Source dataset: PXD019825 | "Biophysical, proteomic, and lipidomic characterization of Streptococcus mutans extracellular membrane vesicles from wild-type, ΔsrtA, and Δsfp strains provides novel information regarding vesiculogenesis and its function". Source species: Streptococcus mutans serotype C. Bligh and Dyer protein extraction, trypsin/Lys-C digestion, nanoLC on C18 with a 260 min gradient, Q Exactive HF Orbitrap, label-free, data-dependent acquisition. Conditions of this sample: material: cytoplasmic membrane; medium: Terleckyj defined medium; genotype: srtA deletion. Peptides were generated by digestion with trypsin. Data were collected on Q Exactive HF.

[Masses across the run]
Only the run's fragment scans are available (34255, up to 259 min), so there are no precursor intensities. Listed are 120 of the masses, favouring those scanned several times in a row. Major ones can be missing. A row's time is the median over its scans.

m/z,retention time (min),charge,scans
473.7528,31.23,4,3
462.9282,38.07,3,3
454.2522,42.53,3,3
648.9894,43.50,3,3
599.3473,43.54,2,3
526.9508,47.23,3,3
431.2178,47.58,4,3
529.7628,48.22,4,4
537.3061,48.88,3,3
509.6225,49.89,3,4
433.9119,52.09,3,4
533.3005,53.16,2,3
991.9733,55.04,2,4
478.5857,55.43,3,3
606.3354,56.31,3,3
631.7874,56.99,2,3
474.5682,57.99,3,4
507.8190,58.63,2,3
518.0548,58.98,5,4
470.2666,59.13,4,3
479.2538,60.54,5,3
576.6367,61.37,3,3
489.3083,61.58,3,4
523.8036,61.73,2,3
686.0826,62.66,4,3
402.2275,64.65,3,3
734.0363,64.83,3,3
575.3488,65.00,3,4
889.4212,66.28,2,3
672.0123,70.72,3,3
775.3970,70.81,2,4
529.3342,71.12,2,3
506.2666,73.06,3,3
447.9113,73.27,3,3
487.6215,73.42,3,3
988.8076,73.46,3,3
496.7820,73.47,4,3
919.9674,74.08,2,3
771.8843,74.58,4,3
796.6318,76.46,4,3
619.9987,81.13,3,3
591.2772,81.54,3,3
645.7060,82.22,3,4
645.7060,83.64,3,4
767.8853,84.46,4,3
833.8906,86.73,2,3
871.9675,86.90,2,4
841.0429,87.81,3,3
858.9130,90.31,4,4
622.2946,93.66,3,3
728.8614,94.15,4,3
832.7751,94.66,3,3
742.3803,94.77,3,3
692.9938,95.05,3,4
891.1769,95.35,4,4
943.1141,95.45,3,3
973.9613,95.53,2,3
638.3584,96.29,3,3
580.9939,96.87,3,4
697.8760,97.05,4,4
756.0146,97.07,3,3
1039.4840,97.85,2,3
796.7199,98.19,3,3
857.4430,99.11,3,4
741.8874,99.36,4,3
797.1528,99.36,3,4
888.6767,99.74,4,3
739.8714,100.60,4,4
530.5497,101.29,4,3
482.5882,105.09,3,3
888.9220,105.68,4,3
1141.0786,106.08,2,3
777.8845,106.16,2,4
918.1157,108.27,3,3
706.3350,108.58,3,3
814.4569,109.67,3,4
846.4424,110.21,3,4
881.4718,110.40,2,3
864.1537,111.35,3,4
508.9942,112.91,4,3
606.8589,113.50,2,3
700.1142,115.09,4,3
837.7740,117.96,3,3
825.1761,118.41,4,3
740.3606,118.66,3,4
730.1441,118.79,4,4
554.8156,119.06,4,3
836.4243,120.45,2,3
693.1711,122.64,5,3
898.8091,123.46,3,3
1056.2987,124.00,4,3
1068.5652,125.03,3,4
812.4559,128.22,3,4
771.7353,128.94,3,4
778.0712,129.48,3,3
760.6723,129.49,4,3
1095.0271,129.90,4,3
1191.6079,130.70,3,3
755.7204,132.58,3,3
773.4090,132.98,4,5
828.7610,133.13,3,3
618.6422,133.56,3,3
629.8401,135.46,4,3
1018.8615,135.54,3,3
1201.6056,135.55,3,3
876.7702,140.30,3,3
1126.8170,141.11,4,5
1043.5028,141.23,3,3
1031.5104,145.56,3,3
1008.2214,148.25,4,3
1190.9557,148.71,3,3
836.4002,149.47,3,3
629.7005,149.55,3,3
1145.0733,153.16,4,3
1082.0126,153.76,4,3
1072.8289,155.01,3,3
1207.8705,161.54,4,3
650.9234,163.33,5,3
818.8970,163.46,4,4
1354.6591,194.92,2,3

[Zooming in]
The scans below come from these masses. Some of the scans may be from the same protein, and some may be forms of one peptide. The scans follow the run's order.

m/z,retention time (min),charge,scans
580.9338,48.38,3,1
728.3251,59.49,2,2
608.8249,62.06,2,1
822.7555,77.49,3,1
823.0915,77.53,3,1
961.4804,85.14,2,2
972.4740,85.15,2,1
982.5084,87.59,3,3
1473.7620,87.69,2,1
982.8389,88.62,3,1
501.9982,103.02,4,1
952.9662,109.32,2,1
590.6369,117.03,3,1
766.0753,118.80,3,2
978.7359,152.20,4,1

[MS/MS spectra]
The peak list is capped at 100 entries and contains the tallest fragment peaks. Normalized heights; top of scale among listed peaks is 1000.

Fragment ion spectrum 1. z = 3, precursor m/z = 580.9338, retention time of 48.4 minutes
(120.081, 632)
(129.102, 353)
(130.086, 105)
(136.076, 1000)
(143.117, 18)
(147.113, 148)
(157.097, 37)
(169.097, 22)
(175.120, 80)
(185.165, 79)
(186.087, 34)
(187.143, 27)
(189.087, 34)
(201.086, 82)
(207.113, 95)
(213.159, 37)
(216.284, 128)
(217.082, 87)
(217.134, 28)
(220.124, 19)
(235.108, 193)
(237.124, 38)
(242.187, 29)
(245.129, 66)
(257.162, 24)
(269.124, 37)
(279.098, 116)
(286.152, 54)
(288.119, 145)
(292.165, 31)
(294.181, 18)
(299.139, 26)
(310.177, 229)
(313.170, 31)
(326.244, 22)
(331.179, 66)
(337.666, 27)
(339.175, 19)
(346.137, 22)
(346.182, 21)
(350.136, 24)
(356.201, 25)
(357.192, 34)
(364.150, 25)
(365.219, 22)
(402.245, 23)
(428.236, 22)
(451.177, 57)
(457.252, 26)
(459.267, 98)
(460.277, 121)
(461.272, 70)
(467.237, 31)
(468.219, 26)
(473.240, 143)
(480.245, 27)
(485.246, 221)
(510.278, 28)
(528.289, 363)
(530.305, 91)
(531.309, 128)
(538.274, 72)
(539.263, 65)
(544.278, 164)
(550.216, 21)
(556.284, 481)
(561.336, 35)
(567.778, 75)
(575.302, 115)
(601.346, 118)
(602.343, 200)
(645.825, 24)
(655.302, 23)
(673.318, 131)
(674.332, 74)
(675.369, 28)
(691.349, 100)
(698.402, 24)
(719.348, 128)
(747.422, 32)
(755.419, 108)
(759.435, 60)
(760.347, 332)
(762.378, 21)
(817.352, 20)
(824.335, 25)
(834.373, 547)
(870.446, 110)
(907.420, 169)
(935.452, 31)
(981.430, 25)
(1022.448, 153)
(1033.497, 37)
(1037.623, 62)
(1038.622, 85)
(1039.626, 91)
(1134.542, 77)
Rank 1: ERAQAYDFSEAYYK
P(correct): 99%
Labelled peaks: immonium F = 120.081, y1-H2O = 129.102, y1-NH3 = 130.086, immonium Y = 136.076, y1 = 147.113, internal-SE-CO = 189.087, internal-EA = 201.086, internal-AY-CO = 207.113, internal-SE = 217.082, internal-AY = 235.108, y3²⁺ = 237.124, b2-NH3 = 269.124, internal-YD = 279.098, b2 = 286.152, internal-SEA = 288.119, y2-H2O = 292.165, y2 = 310.177, b3-H2O = 339.175, internal-FSE-H2O = 346.137, internal-AYD = 350.136, b3 = 357.192, internal-FSE = 364.150, a4 = 457.252, b4-H2O = 467.237, b4-NH3 = 468.219, y3 = 473.240, b4 = 485.246, a5 = 528.289, b5-H2O = 538.274, b5-NH3 = 539.263, y4 = 544.278, b5 = 556.284, y5-H2O = 655.302, y5 = 673.318, a6 = 691.349, b6 = 719.348, y6 = 760.347, b7-NH3 = 817.352, b7 = 834.373, y7 = 907.420, y8 = 1022.448
Likely interfering peptide: KAMPFVNQNDDDAFK (3+), giving y2 = 294.181, b3 = 331.179, y3 = 365.219, b4 = 428.236, y4 = 480.245, b5 = 575.302

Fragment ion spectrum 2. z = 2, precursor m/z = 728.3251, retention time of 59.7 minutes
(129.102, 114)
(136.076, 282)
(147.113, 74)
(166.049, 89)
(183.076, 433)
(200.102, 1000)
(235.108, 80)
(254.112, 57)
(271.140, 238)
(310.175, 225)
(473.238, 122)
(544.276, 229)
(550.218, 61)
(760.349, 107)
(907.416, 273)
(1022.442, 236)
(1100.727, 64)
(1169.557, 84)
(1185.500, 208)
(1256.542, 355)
Against scan 1, this peptide measures about 285.14 Da lighter. Recurring here: that scan's y1, y2, y3, y4, y6, y7 and y8. Shifted by that mass: scan 1's b4 to 200.102 (b2 here), b5 to 271.140 (b3 here).
Rank 1: AQAYDFSEAYYK
P(correct): 99%
Labelled peaks: y1-H2O = 129.102, immonium Y = 136.076, y1 = 147.113, b2-NH3 = 183.076, b2 = 200.102, internal-AY = 235.108, b3-NH3 = 254.112, b3 = 271.140, y2 = 310.175, y3 = 473.238, y4 = 544.276, y6 = 760.349, y7 = 907.416, y8 = 1022.442, y9 = 1185.500, y10 = 1256.542

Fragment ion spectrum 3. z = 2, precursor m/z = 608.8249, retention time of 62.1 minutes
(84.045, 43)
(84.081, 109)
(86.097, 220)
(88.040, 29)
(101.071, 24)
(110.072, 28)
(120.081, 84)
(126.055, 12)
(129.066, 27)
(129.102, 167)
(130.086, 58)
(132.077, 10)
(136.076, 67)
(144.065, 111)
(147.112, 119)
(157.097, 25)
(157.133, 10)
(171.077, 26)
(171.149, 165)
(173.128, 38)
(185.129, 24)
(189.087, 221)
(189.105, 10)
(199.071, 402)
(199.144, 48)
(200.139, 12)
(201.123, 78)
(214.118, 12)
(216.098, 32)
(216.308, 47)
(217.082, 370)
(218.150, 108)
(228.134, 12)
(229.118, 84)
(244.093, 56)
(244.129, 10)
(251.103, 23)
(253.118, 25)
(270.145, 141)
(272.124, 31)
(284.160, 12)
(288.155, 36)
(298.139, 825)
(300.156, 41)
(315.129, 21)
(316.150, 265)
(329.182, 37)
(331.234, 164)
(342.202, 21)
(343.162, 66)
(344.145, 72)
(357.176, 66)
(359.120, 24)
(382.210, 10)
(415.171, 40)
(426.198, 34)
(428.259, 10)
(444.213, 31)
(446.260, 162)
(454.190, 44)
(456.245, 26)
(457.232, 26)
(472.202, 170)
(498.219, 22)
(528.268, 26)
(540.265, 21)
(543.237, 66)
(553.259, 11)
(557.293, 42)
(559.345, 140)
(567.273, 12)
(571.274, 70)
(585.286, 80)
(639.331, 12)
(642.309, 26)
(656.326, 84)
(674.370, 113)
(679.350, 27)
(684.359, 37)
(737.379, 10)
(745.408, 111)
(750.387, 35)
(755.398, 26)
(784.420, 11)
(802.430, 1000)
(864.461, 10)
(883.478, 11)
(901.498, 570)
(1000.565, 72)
Rank 1: DTVVGADIDLAK
P(correct): 99%
Labelled peaks: immonium K-NH3 = 84.081, immonium L/I = 86.097, a1 = 88.040, internal-GA-CO = 101.071, internal-GA = 129.066, y1-H2O = 129.102, y1-NH3 = 130.086, y1 = 147.112, internal-VG = 157.097, internal-LA-CO = 157.133, internal-VV-CO = 171.149, internal-LA = 185.129, a2 = 189.087, b2-H2O = 199.071, internal-VV = 199.144, y2-H2O = 200.139, y2-NH3 = 201.123, b2 = 217.082, y2 = 218.150, internal-VGA = 228.134, internal-DI = 229.118, internal-GAD = 244.093, a3 = 288.155, b3-H2O = 298.139, internal-ADI = 300.156, b3 = 316.150, y3 = 331.234, internal-IDL = 342.202, internal-VGAD = 343.162, internal-DID = 344.145, internal-GADI = 357.176, y4 = 446.260, internal-DIDL = 457.232, y5 = 559.345, y6 = 674.370, y7 = 745.408, y8-H2O = 784.420, y8 = 802.430, y9 = 901.498, y10 = 1000.565

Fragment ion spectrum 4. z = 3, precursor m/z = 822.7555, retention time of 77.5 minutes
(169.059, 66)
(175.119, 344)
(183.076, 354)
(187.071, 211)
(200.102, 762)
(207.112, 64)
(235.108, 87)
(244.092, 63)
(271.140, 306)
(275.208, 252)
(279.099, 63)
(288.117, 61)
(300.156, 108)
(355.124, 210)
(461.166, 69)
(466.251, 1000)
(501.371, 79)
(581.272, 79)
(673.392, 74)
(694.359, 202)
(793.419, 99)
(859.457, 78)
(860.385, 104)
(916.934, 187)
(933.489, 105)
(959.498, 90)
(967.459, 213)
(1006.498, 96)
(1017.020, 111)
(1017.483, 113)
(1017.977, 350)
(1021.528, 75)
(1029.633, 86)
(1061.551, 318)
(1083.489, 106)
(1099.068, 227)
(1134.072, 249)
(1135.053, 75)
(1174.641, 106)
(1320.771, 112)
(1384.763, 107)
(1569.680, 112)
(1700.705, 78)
Against scan 2, this peptide measures about 1010.61 Da heavier. The peaks in common include that scan's b2 and b3. Moved by the same mass: scan 2's y2 to 1320.771 (y11 here).
Rank 1: AQAYDFSEAYYKTENAILIKK
P(correct): 90%
Labelled peaks: b2-NH3 = 183.076, b2 = 200.102, b3 = 271.140, y2 = 275.208, internal-SEA = 288.117, y4 = 501.371, y16²⁺ = 959.498, y17²⁺ = 1017.020, y9 = 1029.633, y19²⁺ = 1134.072, y11 = 1320.771

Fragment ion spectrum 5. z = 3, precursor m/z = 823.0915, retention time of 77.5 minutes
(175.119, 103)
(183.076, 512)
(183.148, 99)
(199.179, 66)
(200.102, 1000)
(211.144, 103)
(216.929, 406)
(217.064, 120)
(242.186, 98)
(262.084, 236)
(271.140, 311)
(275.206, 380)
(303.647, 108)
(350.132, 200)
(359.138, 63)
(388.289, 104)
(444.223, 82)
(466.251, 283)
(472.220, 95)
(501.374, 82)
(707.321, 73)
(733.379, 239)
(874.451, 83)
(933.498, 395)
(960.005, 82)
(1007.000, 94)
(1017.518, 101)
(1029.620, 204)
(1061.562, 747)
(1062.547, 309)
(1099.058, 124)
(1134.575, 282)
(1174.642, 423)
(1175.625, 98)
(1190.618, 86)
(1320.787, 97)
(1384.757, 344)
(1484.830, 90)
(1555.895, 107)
Against scan 4, the neutral mass is about 1.01 Da heavier. The peaks in common include that scan's b2, b3, y2 and y4. Moved by the same mass, divided by the ion's charge: that scan's y16²⁺ to 960.005, y17²⁺ to 1017.518, y19²⁺ to 1134.575.
Rank 1: AQAYDFSEAYYKTEN[Deamidated]AILIKK
P(correct): 55%
Competing matches: AQAYDFSEAYYKTENAILIKK at M+1 [35%]
A deamidated peptide is hard to tell from a heavier isotope of the unmodified one.
Labelled peaks under the best match: b2-NH3 = 183.076, b2 = 200.102, b3 = 271.140, y2 = 275.206, internal-AYD = 350.132, y3 = 388.289, y4 = 501.374, y16²⁺ = 960.005, y17²⁺ = 1017.518, y18²⁺ = 1099.058, y19²⁺ = 1134.575, y12 = 1484.830, y13 = 1555.895

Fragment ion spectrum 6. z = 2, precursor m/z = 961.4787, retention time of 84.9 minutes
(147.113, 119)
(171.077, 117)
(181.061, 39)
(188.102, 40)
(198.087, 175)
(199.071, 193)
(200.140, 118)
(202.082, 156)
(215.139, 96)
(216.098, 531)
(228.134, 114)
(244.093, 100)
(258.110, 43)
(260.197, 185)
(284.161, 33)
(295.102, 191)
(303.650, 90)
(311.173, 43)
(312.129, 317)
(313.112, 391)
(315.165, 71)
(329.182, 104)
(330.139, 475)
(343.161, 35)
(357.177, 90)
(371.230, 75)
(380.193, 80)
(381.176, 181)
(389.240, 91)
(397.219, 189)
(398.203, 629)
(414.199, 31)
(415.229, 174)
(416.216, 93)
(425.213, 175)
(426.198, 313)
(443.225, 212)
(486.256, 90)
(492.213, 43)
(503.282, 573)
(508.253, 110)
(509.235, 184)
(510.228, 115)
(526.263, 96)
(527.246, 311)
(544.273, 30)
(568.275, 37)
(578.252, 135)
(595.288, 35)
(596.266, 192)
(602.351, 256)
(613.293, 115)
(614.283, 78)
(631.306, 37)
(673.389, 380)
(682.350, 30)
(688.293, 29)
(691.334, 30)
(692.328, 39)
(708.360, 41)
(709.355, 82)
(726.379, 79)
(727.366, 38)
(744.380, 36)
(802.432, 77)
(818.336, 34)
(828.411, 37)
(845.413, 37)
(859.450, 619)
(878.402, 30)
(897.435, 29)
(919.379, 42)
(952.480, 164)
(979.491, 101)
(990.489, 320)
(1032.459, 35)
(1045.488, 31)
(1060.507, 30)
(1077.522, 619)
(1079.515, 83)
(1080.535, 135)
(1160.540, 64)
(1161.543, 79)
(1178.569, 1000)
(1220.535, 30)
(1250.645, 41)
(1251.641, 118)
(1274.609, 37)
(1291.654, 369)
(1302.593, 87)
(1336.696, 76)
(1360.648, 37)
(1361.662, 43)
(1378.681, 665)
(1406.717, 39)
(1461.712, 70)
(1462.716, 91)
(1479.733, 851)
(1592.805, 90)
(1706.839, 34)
Rank 1: QSNITSLTSMGEAVNELK
P(correct): 99%
Labelled peaks: y1 = 147.113, a2 = 188.102, b2-H2O = 198.087, b2-NH3 = 199.071, internal-NI-CO = 200.140, internal-SN = 202.082, internal-IT = 215.139, b2 = 216.098, internal-NI = 228.134, internal-NE = 244.093, internal-GEA = 258.110, y2 = 260.197, internal-NIT-H2O = 311.173, b3-H2O = 312.129, b3-NH3 = 313.112, internal-SNI = 315.165, internal-NIT = 329.182, b3 = 330.139, internal-VNE = 343.161, internal-NEL = 357.177, y3-H2O = 371.230, y3 = 389.240, internal-EAVN = 414.199, a4 = 415.229, internal-SNIT = 416.216, b4-H2O = 425.213, b4-NH3 = 426.198, b4 = 443.225, y4-NH3 = 486.256, y4 = 503.282, b5-H2O = 526.263, b5-NH3 = 527.246, b5 = 544.273, y5 = 602.351, b6-H2O = 613.293, b6-NH3 = 614.283, b6 = 631.306, y6 = 673.389, b7-H2O = 726.379, b7-NH3 = 727.366, b7 = 744.380, y7 = 802.432, b8-NH3 = 828.411, y16-NH3²⁺ = 845.413, y8 = 859.450, y17²⁺ = 897.435, p-H2O²⁺ = 952.480, y9 = 990.489, b10-H2O = 1045.488, y10-NH3 = 1060.507, y10 = 1077.522, y11-NH3 = 1161.543, y11 = 1178.569, y12-NH3 = 1274.609, y12 = 1291.654, b13-H2O = 1302.593, y13-NH3 = 1361.662, y13 = 1378.681, y14-H2O = 1461.712, y14-NH3 = 1462.716, y14 = 1479.733, y15 = 1592.805, y16 = 1706.839

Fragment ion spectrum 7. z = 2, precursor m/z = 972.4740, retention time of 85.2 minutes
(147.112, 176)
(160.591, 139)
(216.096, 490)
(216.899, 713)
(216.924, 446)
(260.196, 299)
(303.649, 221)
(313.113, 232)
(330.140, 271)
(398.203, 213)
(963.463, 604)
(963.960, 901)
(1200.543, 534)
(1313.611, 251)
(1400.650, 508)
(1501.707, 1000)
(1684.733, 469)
Rank 1: QSNITSLTSMGEAVNELK with a sodium ion in place of a proton (+21.982 Da) (unlocalised)
P(correct): 40%
Competing matches: something else [60%]
Labelled peaks: y1 = 147.112, b2 = 216.096, y2 = 260.196, b3-NH3 = 313.113, b3 = 330.140, p-H2O²⁺ = 963.463, p-NH3²⁺ = 963.960, y11 = 1200.543, y12 = 1313.611, y13 = 1400.650, y14 = 1501.707, b16 = 1684.733

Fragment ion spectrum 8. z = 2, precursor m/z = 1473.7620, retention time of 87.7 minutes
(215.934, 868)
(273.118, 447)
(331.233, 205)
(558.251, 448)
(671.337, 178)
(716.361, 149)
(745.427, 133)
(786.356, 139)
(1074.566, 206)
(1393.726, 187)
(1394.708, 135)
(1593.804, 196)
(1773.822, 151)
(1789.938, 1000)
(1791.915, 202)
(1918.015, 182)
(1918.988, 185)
Rank 1: SGQVDAIDLEKPVAEGYVSQNSDLVLAK at M+1
P(correct): 90%
Labelled peaks: b3 = 273.118, y3 = 331.233, b6 = 558.251, b7 = 671.337, b8 = 786.356, y10 = 1074.566, y13 = 1393.726, y15 = 1593.804, y17 = 1789.938, y18 = 1918.015

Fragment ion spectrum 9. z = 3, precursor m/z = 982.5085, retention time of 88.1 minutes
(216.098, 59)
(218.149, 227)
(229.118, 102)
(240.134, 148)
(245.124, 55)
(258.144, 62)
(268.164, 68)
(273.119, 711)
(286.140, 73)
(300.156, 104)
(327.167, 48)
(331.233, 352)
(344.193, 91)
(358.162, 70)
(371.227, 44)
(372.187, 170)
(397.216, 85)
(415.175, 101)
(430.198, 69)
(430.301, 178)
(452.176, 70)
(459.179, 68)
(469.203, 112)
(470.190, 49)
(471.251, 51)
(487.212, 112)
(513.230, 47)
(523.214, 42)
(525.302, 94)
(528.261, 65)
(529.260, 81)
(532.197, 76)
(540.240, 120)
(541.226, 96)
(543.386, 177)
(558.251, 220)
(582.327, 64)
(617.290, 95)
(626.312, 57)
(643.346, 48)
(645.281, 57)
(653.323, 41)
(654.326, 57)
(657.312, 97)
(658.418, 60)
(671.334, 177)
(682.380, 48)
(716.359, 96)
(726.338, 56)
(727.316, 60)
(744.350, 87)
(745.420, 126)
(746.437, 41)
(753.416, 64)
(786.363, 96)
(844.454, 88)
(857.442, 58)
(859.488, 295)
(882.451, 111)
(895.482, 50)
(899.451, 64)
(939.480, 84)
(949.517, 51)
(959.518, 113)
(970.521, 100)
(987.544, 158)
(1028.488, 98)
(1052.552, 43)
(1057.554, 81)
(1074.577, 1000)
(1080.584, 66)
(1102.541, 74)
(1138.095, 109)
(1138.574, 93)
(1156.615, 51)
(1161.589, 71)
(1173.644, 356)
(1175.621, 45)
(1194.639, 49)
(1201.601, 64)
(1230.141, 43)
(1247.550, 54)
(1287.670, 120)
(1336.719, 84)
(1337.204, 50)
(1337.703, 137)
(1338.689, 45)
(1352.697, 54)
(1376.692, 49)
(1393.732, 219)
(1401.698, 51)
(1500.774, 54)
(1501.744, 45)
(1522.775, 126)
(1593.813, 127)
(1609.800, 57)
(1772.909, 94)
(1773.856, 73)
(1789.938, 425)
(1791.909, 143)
Rank 1: SGQVDAIDLEKPVAEGYVSQNSDLVLAK
P(correct): 99%
Labelled peaks: internal-SQ = 216.098, y2 = 218.149, internal-ID = 229.118, internal-EK-H2O = 240.134, a3 = 245.124, internal-EK = 258.144, internal-PVA = 268.164, b3 = 273.119, internal-VDA = 286.140, internal-DAI = 300.156, y3 = 331.233, a4 = 344.193, internal-DLE = 358.162, internal-LEK = 371.227, b4 = 372.187, y4 = 430.301, b5-H2O = 469.203, b5-NH3 = 470.190, b5 = 487.212, b6-H2O = 540.240, b6-NH3 = 541.226, y5 = 543.386, b6 = 558.251, internal-PVAEGY = 617.290, b7-H2O = 653.323, y6 = 658.418, b7 = 671.334, b8 = 786.363, y8 = 859.488, b9 = 899.451, y18²⁺ = 959.518, y9-NH3 = 970.521, y9 = 987.544, b10 = 1028.488, y10-NH3 = 1057.554, y10 = 1074.577, y20²⁺ = 1080.584, y21²⁺ = 1138.095, b11-H2O = 1138.574, y11-NH3 = 1156.615, y11 = 1173.644, y22²⁺ = 1194.639, y23²⁺ = 1230.141, y24²⁺ = 1287.670, y12 = 1336.719, y25²⁺ = 1337.204, y25²⁺ isotope = 1337.703, b13 = 1352.697, y13-NH3 = 1376.692, y13 = 1393.732, y14 = 1522.775, y15 = 1593.813, b16 = 1609.800, y17-NH3 = 1772.909, y17 = 1789.938

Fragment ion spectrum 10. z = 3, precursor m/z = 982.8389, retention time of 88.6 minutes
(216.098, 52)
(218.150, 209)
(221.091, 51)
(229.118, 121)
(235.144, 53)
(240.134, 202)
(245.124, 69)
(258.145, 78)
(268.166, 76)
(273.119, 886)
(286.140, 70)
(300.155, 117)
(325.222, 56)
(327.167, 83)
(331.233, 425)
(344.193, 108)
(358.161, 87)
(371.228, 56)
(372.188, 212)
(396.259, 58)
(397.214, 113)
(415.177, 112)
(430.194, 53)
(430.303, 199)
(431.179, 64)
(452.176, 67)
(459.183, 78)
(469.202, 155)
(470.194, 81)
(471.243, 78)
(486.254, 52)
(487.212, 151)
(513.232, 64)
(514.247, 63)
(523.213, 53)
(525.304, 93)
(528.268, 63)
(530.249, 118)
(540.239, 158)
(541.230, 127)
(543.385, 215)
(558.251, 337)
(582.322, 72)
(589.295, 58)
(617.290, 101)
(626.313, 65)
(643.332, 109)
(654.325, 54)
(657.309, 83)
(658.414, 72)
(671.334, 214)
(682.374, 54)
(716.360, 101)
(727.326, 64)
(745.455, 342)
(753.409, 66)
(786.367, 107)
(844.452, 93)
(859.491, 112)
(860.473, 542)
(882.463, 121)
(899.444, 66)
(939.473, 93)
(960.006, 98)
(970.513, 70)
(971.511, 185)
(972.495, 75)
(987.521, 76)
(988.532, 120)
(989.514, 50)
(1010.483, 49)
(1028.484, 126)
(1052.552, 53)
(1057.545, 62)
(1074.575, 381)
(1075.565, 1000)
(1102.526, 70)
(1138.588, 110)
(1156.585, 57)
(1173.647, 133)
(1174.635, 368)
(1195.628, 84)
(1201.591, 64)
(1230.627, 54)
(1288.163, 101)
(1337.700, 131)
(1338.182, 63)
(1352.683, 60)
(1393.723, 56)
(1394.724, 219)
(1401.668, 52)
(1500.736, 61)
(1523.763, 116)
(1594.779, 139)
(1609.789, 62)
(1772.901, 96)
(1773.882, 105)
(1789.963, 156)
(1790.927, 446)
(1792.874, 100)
Compared with scan 9, this peptide measures about 0.99 Da heavier. The peaks in common include that scan's b10, b13, b16, y2, y3, y4, y5 and y6. Shifted by that mass: scan 9's y8 to 860.473, y9 to 988.532, y10 to 1075.565, y11 to 1174.635, y12 to 1337.700.
Rank 1: SGQVDAIDLEKPVAEGYVSQN[Deamidated]SDLVLAK
P(correct): 90%
Competing matches: SGQVDAIDLEKPVAEGYVSQ[Deamidated]NSDLVLAK [5%]
These differ only in where the modification sits.
Labelled peaks under the best match: internal-SQ = 216.098, y2 = 218.150, internal-GY = 221.091, internal-ID = 229.118, internal-EK-H2O = 240.134, a3 = 245.124, internal-EK = 258.145, internal-PVA = 268.166, b3 = 273.119, internal-VDA = 286.140, internal-DAI = 300.155, internal-KPV = 325.222, y3 = 331.233, a4 = 344.193, internal-DLE = 358.161, internal-LEK = 371.228, b4 = 372.188, internal-KPVA = 396.259, internal-VSQN[Deamidated] = 430.194, y4 = 430.303, internal-N[Deamidated]SDL = 431.179, b5-H2O = 469.202, b5-NH3 = 470.194, internal-IDLE = 471.243, y9-NH3²⁺ = 486.254, b5 = 487.212, b6-H2O = 540.239, b6-NH3 = 541.230, y5 = 543.385, b6 = 558.251, internal-PVAEGY = 617.290, y6 = 658.414, b7 = 671.334, y7 = 745.455, b8 = 786.367, y8 = 860.473, b9 = 899.444, y18²⁺ = 960.006, y9-H2O = 970.513, y9-NH3 = 971.511, y9 = 988.532, b10-H2O = 1010.483, b10 = 1028.484, y10-H2O = 1057.545, y10 = 1075.565, y21²⁺ = 1138.588, b11 = 1156.585, y11 = 1174.635, y23²⁺ = 1230.627, y24²⁺ = 1288.163, y12 = 1337.700, b13 = 1352.683, y13 = 1394.724, y14 = 1523.763, y15 = 1594.779, b16 = 1609.789, b17 = 1772.901, y17-NH3 = 1773.882, y17 = 1790.927

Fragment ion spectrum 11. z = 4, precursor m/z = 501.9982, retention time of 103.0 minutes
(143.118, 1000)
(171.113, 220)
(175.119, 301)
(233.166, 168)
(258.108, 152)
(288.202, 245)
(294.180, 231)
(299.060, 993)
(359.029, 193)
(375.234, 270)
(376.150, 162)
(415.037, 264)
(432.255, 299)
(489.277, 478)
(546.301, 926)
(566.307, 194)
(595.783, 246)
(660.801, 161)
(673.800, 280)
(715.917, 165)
Rank 1: FVIEGM[Oxidation]RTDSLM[Oxidation]FASLR
P(correct): 90%
Labelled peaks: y1 = 175.119, y2 = 288.202, y3 = 375.234

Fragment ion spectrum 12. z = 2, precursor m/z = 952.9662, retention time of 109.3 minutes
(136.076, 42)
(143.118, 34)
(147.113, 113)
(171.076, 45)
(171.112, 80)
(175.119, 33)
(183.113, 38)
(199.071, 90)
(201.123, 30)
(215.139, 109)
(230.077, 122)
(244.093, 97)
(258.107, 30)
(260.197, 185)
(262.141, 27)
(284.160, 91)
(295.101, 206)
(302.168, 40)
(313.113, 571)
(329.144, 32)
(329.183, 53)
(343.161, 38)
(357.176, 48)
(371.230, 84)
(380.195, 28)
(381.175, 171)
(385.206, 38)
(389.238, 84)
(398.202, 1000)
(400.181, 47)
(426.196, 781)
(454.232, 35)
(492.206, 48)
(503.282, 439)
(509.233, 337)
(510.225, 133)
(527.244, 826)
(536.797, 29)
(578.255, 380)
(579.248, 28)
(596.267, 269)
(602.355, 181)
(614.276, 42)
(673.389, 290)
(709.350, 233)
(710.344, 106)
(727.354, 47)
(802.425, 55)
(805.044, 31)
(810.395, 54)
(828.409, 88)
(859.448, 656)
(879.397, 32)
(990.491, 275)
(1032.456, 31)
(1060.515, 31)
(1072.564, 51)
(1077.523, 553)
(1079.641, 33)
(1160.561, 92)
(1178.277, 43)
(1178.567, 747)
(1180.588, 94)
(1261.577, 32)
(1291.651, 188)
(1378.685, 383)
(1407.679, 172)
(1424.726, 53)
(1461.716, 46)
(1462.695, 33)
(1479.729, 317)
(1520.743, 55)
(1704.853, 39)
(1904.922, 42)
Against scan 6, the neutral mass is about 17.03 Da lighter. The peaks in common include scan 6's y7, y8, y9, y10, y11, y12, y13 and y14. Moved by the same mass: that scan's b2 to 199.071, b3 to 313.113, b4 to 426.196, b5 to 527.244, b6 to 614.276.
Rank 1: [Gln->pyro-Glu]-QSNITSLTSMGEAVNELK
P(correct): 99%
Labelled peaks: internal-AV-CO = 143.118, y1 = 147.113, a2 = 171.076, internal-AV = 171.112, internal-SL-H2O = 183.113, b2 = 199.071, internal-SL = 201.123, internal-IT = 215.139, internal-NE = 244.093, internal-GEA = 258.107, y2 = 260.197, internal-ITS-H2O = 284.160, b3-H2O = 295.101, internal-ITS = 302.168, b3 = 313.113, internal-NIT = 329.183, internal-VNE = 343.161, internal-NEL = 357.176, y3-H2O = 371.230, y3 = 389.238, a4 = 398.202, b4 = 426.196, y4 = 503.282, b5-H2O = 509.233, b5 = 527.244, b6-H2O = 596.267, y5 = 602.355, b6 = 614.276, y6 = 673.389, b7-H2O = 709.350, b7 = 727.354, y7 = 802.425, b8-H2O = 810.395, b8 = 828.409, y8 = 859.448, y9 = 990.491, y10 = 1077.523, y11-H2O = 1160.561, y11 = 1178.567, y12 = 1291.651, y13 = 1378.685, y14-H2O = 1461.716, y14-NH3 = 1462.695, y14 = 1479.729, p = 1904.922

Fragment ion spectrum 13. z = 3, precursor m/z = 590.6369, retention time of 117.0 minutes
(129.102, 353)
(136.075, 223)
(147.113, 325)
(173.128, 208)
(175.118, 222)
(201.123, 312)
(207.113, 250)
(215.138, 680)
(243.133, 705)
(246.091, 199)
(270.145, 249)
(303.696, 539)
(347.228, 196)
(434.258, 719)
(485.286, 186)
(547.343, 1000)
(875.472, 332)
Rank 1: LELSSMSFDNVLSSLK
P(correct): 90%
Labelled peaks: y1-H2O = 129.102, y1 = 147.113, internal-LS-CO = 173.128, internal-LS = 201.123, a2 = 215.138, b2 = 243.133, y3 = 347.228, y4 = 434.258, y5 = 547.343, y8 = 875.472

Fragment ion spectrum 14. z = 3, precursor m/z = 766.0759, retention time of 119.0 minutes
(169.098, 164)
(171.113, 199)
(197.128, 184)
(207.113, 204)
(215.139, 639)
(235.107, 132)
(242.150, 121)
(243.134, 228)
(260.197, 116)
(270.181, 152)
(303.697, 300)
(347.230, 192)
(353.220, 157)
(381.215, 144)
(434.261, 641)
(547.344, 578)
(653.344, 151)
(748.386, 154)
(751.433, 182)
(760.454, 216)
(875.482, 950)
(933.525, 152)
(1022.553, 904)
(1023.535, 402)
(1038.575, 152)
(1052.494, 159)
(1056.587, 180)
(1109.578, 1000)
Against scan 13, the neutral mass is about 526.32 Da heavier. Shared peaks include scan 13's y3, y4, y5 and y8.
Rank 1: ELGVKLELSSMSFDNVLSSLK
P(correct): 99%
Labelled peaks: internal-LG = 171.113, internal-SF-CO = 207.113, a2 = 215.139, internal-SF = 235.107, b2 = 243.134, y2 = 260.197, internal-LGV = 270.181, y3 = 347.230, b4-H2O = 381.215, y4 = 434.261, y5 = 547.344, b7-H2O = 751.433, y7 = 760.454, y8 = 875.482, y9 = 1022.553, b10-H2O = 1038.575, b10 = 1056.587, y10 = 1109.578

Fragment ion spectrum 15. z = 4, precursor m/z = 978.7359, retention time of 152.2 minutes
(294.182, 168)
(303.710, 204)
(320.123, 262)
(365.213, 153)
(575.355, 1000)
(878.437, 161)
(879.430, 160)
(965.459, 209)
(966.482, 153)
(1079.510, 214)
Rank 1: GDFVSLAEQAVQQGIAFKGDSLEELAQNSGMDPIAFK at M+1
P(correct): 55%
Competing matches: something else [45%]
Labelled peaks: y2 = 294.182, b3 = 320.123, y3 = 365.213, y5 = 575.355, y8 = 878.437, y9 = 965.459, y10 = 1079.510

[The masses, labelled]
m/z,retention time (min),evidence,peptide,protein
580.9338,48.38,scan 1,ERAQAYDFSEAYYK,"Amino acid transporter, amino acid-binding protein (Q8DUS9)"
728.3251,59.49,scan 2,AQAYDFSEAYYK,"Amino acid transporter, amino acid-binding protein (Q8DUS9)"
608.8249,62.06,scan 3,DTVVGADIDLAK,"Amino acid transporter, amino acid-binding protein (Q8DUS9)"
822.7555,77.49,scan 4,AQAYDFSEAYYKTENAILIKK,"Amino acid transporter, amino acid-binding protein (Q8DUS9)"
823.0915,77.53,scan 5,AQAYDFSEAYYKTEN[Deamidated]AILIKK (uncertain),"Amino acid transporter, amino acid-binding protein (Q8DUS9)"
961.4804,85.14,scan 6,QSNITSLTSMGEAVNELK,"Amino acid transporter, amino acid-binding protein (Q8DUS9)"
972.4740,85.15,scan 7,QSNITSLTSMGEAVNELK + a sodium ion in place of a proton (+21.982 Da) (site open) (only a guess),"Amino acid transporter, amino acid-binding protein (Q8DUS9), if the peptide is right"
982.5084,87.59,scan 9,SGQVDAIDLEKPVAEGYVSQNSDLVLAK,"Amino acid transporter, amino acid-binding protein (Q8DUS9)"
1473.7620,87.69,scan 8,SGQVDAIDLEKPVAEGYVSQNSDLVLAK at M+1,"Amino acid transporter, amino acid-binding protein (Q8DUS9)"
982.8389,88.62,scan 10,SGQVDAIDLEKPVAEGYVSQN[Deamidated]SDLVLAK (site uncertain),"Amino acid transporter, amino acid-binding protein (Q8DUS9)"
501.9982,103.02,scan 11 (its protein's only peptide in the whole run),FVIEGM[Oxidation]RTDSLM[Oxidation]FASLR,lgt (rests on one peptide)
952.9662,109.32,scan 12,[Gln->pyro-Glu]-QSNITSLTSMGEAVNELK,"Amino acid transporter, amino acid-binding protein (Q8DUS9)"
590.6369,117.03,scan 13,LELSSMSFDNVLSSLK,"Amino acid transporter, amino acid-binding protein (Q8DUS9)"
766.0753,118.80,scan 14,ELGVKLELSSMSFDNVLSSLK,"Amino acid transporter, amino acid-binding protein (Q8DUS9)"
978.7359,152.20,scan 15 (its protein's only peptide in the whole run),GDFVSLAEQAVQQGIAFKGDSLEELAQNSGMDPIAFK at M+1 (uncertain),"Putative reductase (A0A0A1H7R0), if the peptide is right (rests on one peptide)"

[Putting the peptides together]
- Scans 1, 2, 3, 4, 5, 6, 8, 9, 10, 12, 13 and 14: 8 peptides of Amino acid transporter, amino acid-binding protein (SMU_817, Q8DUS9). These scans cover residues 61-72, 77-97, 113-135 and 171-216 of its 271 residues. Scan 7 may belong here too.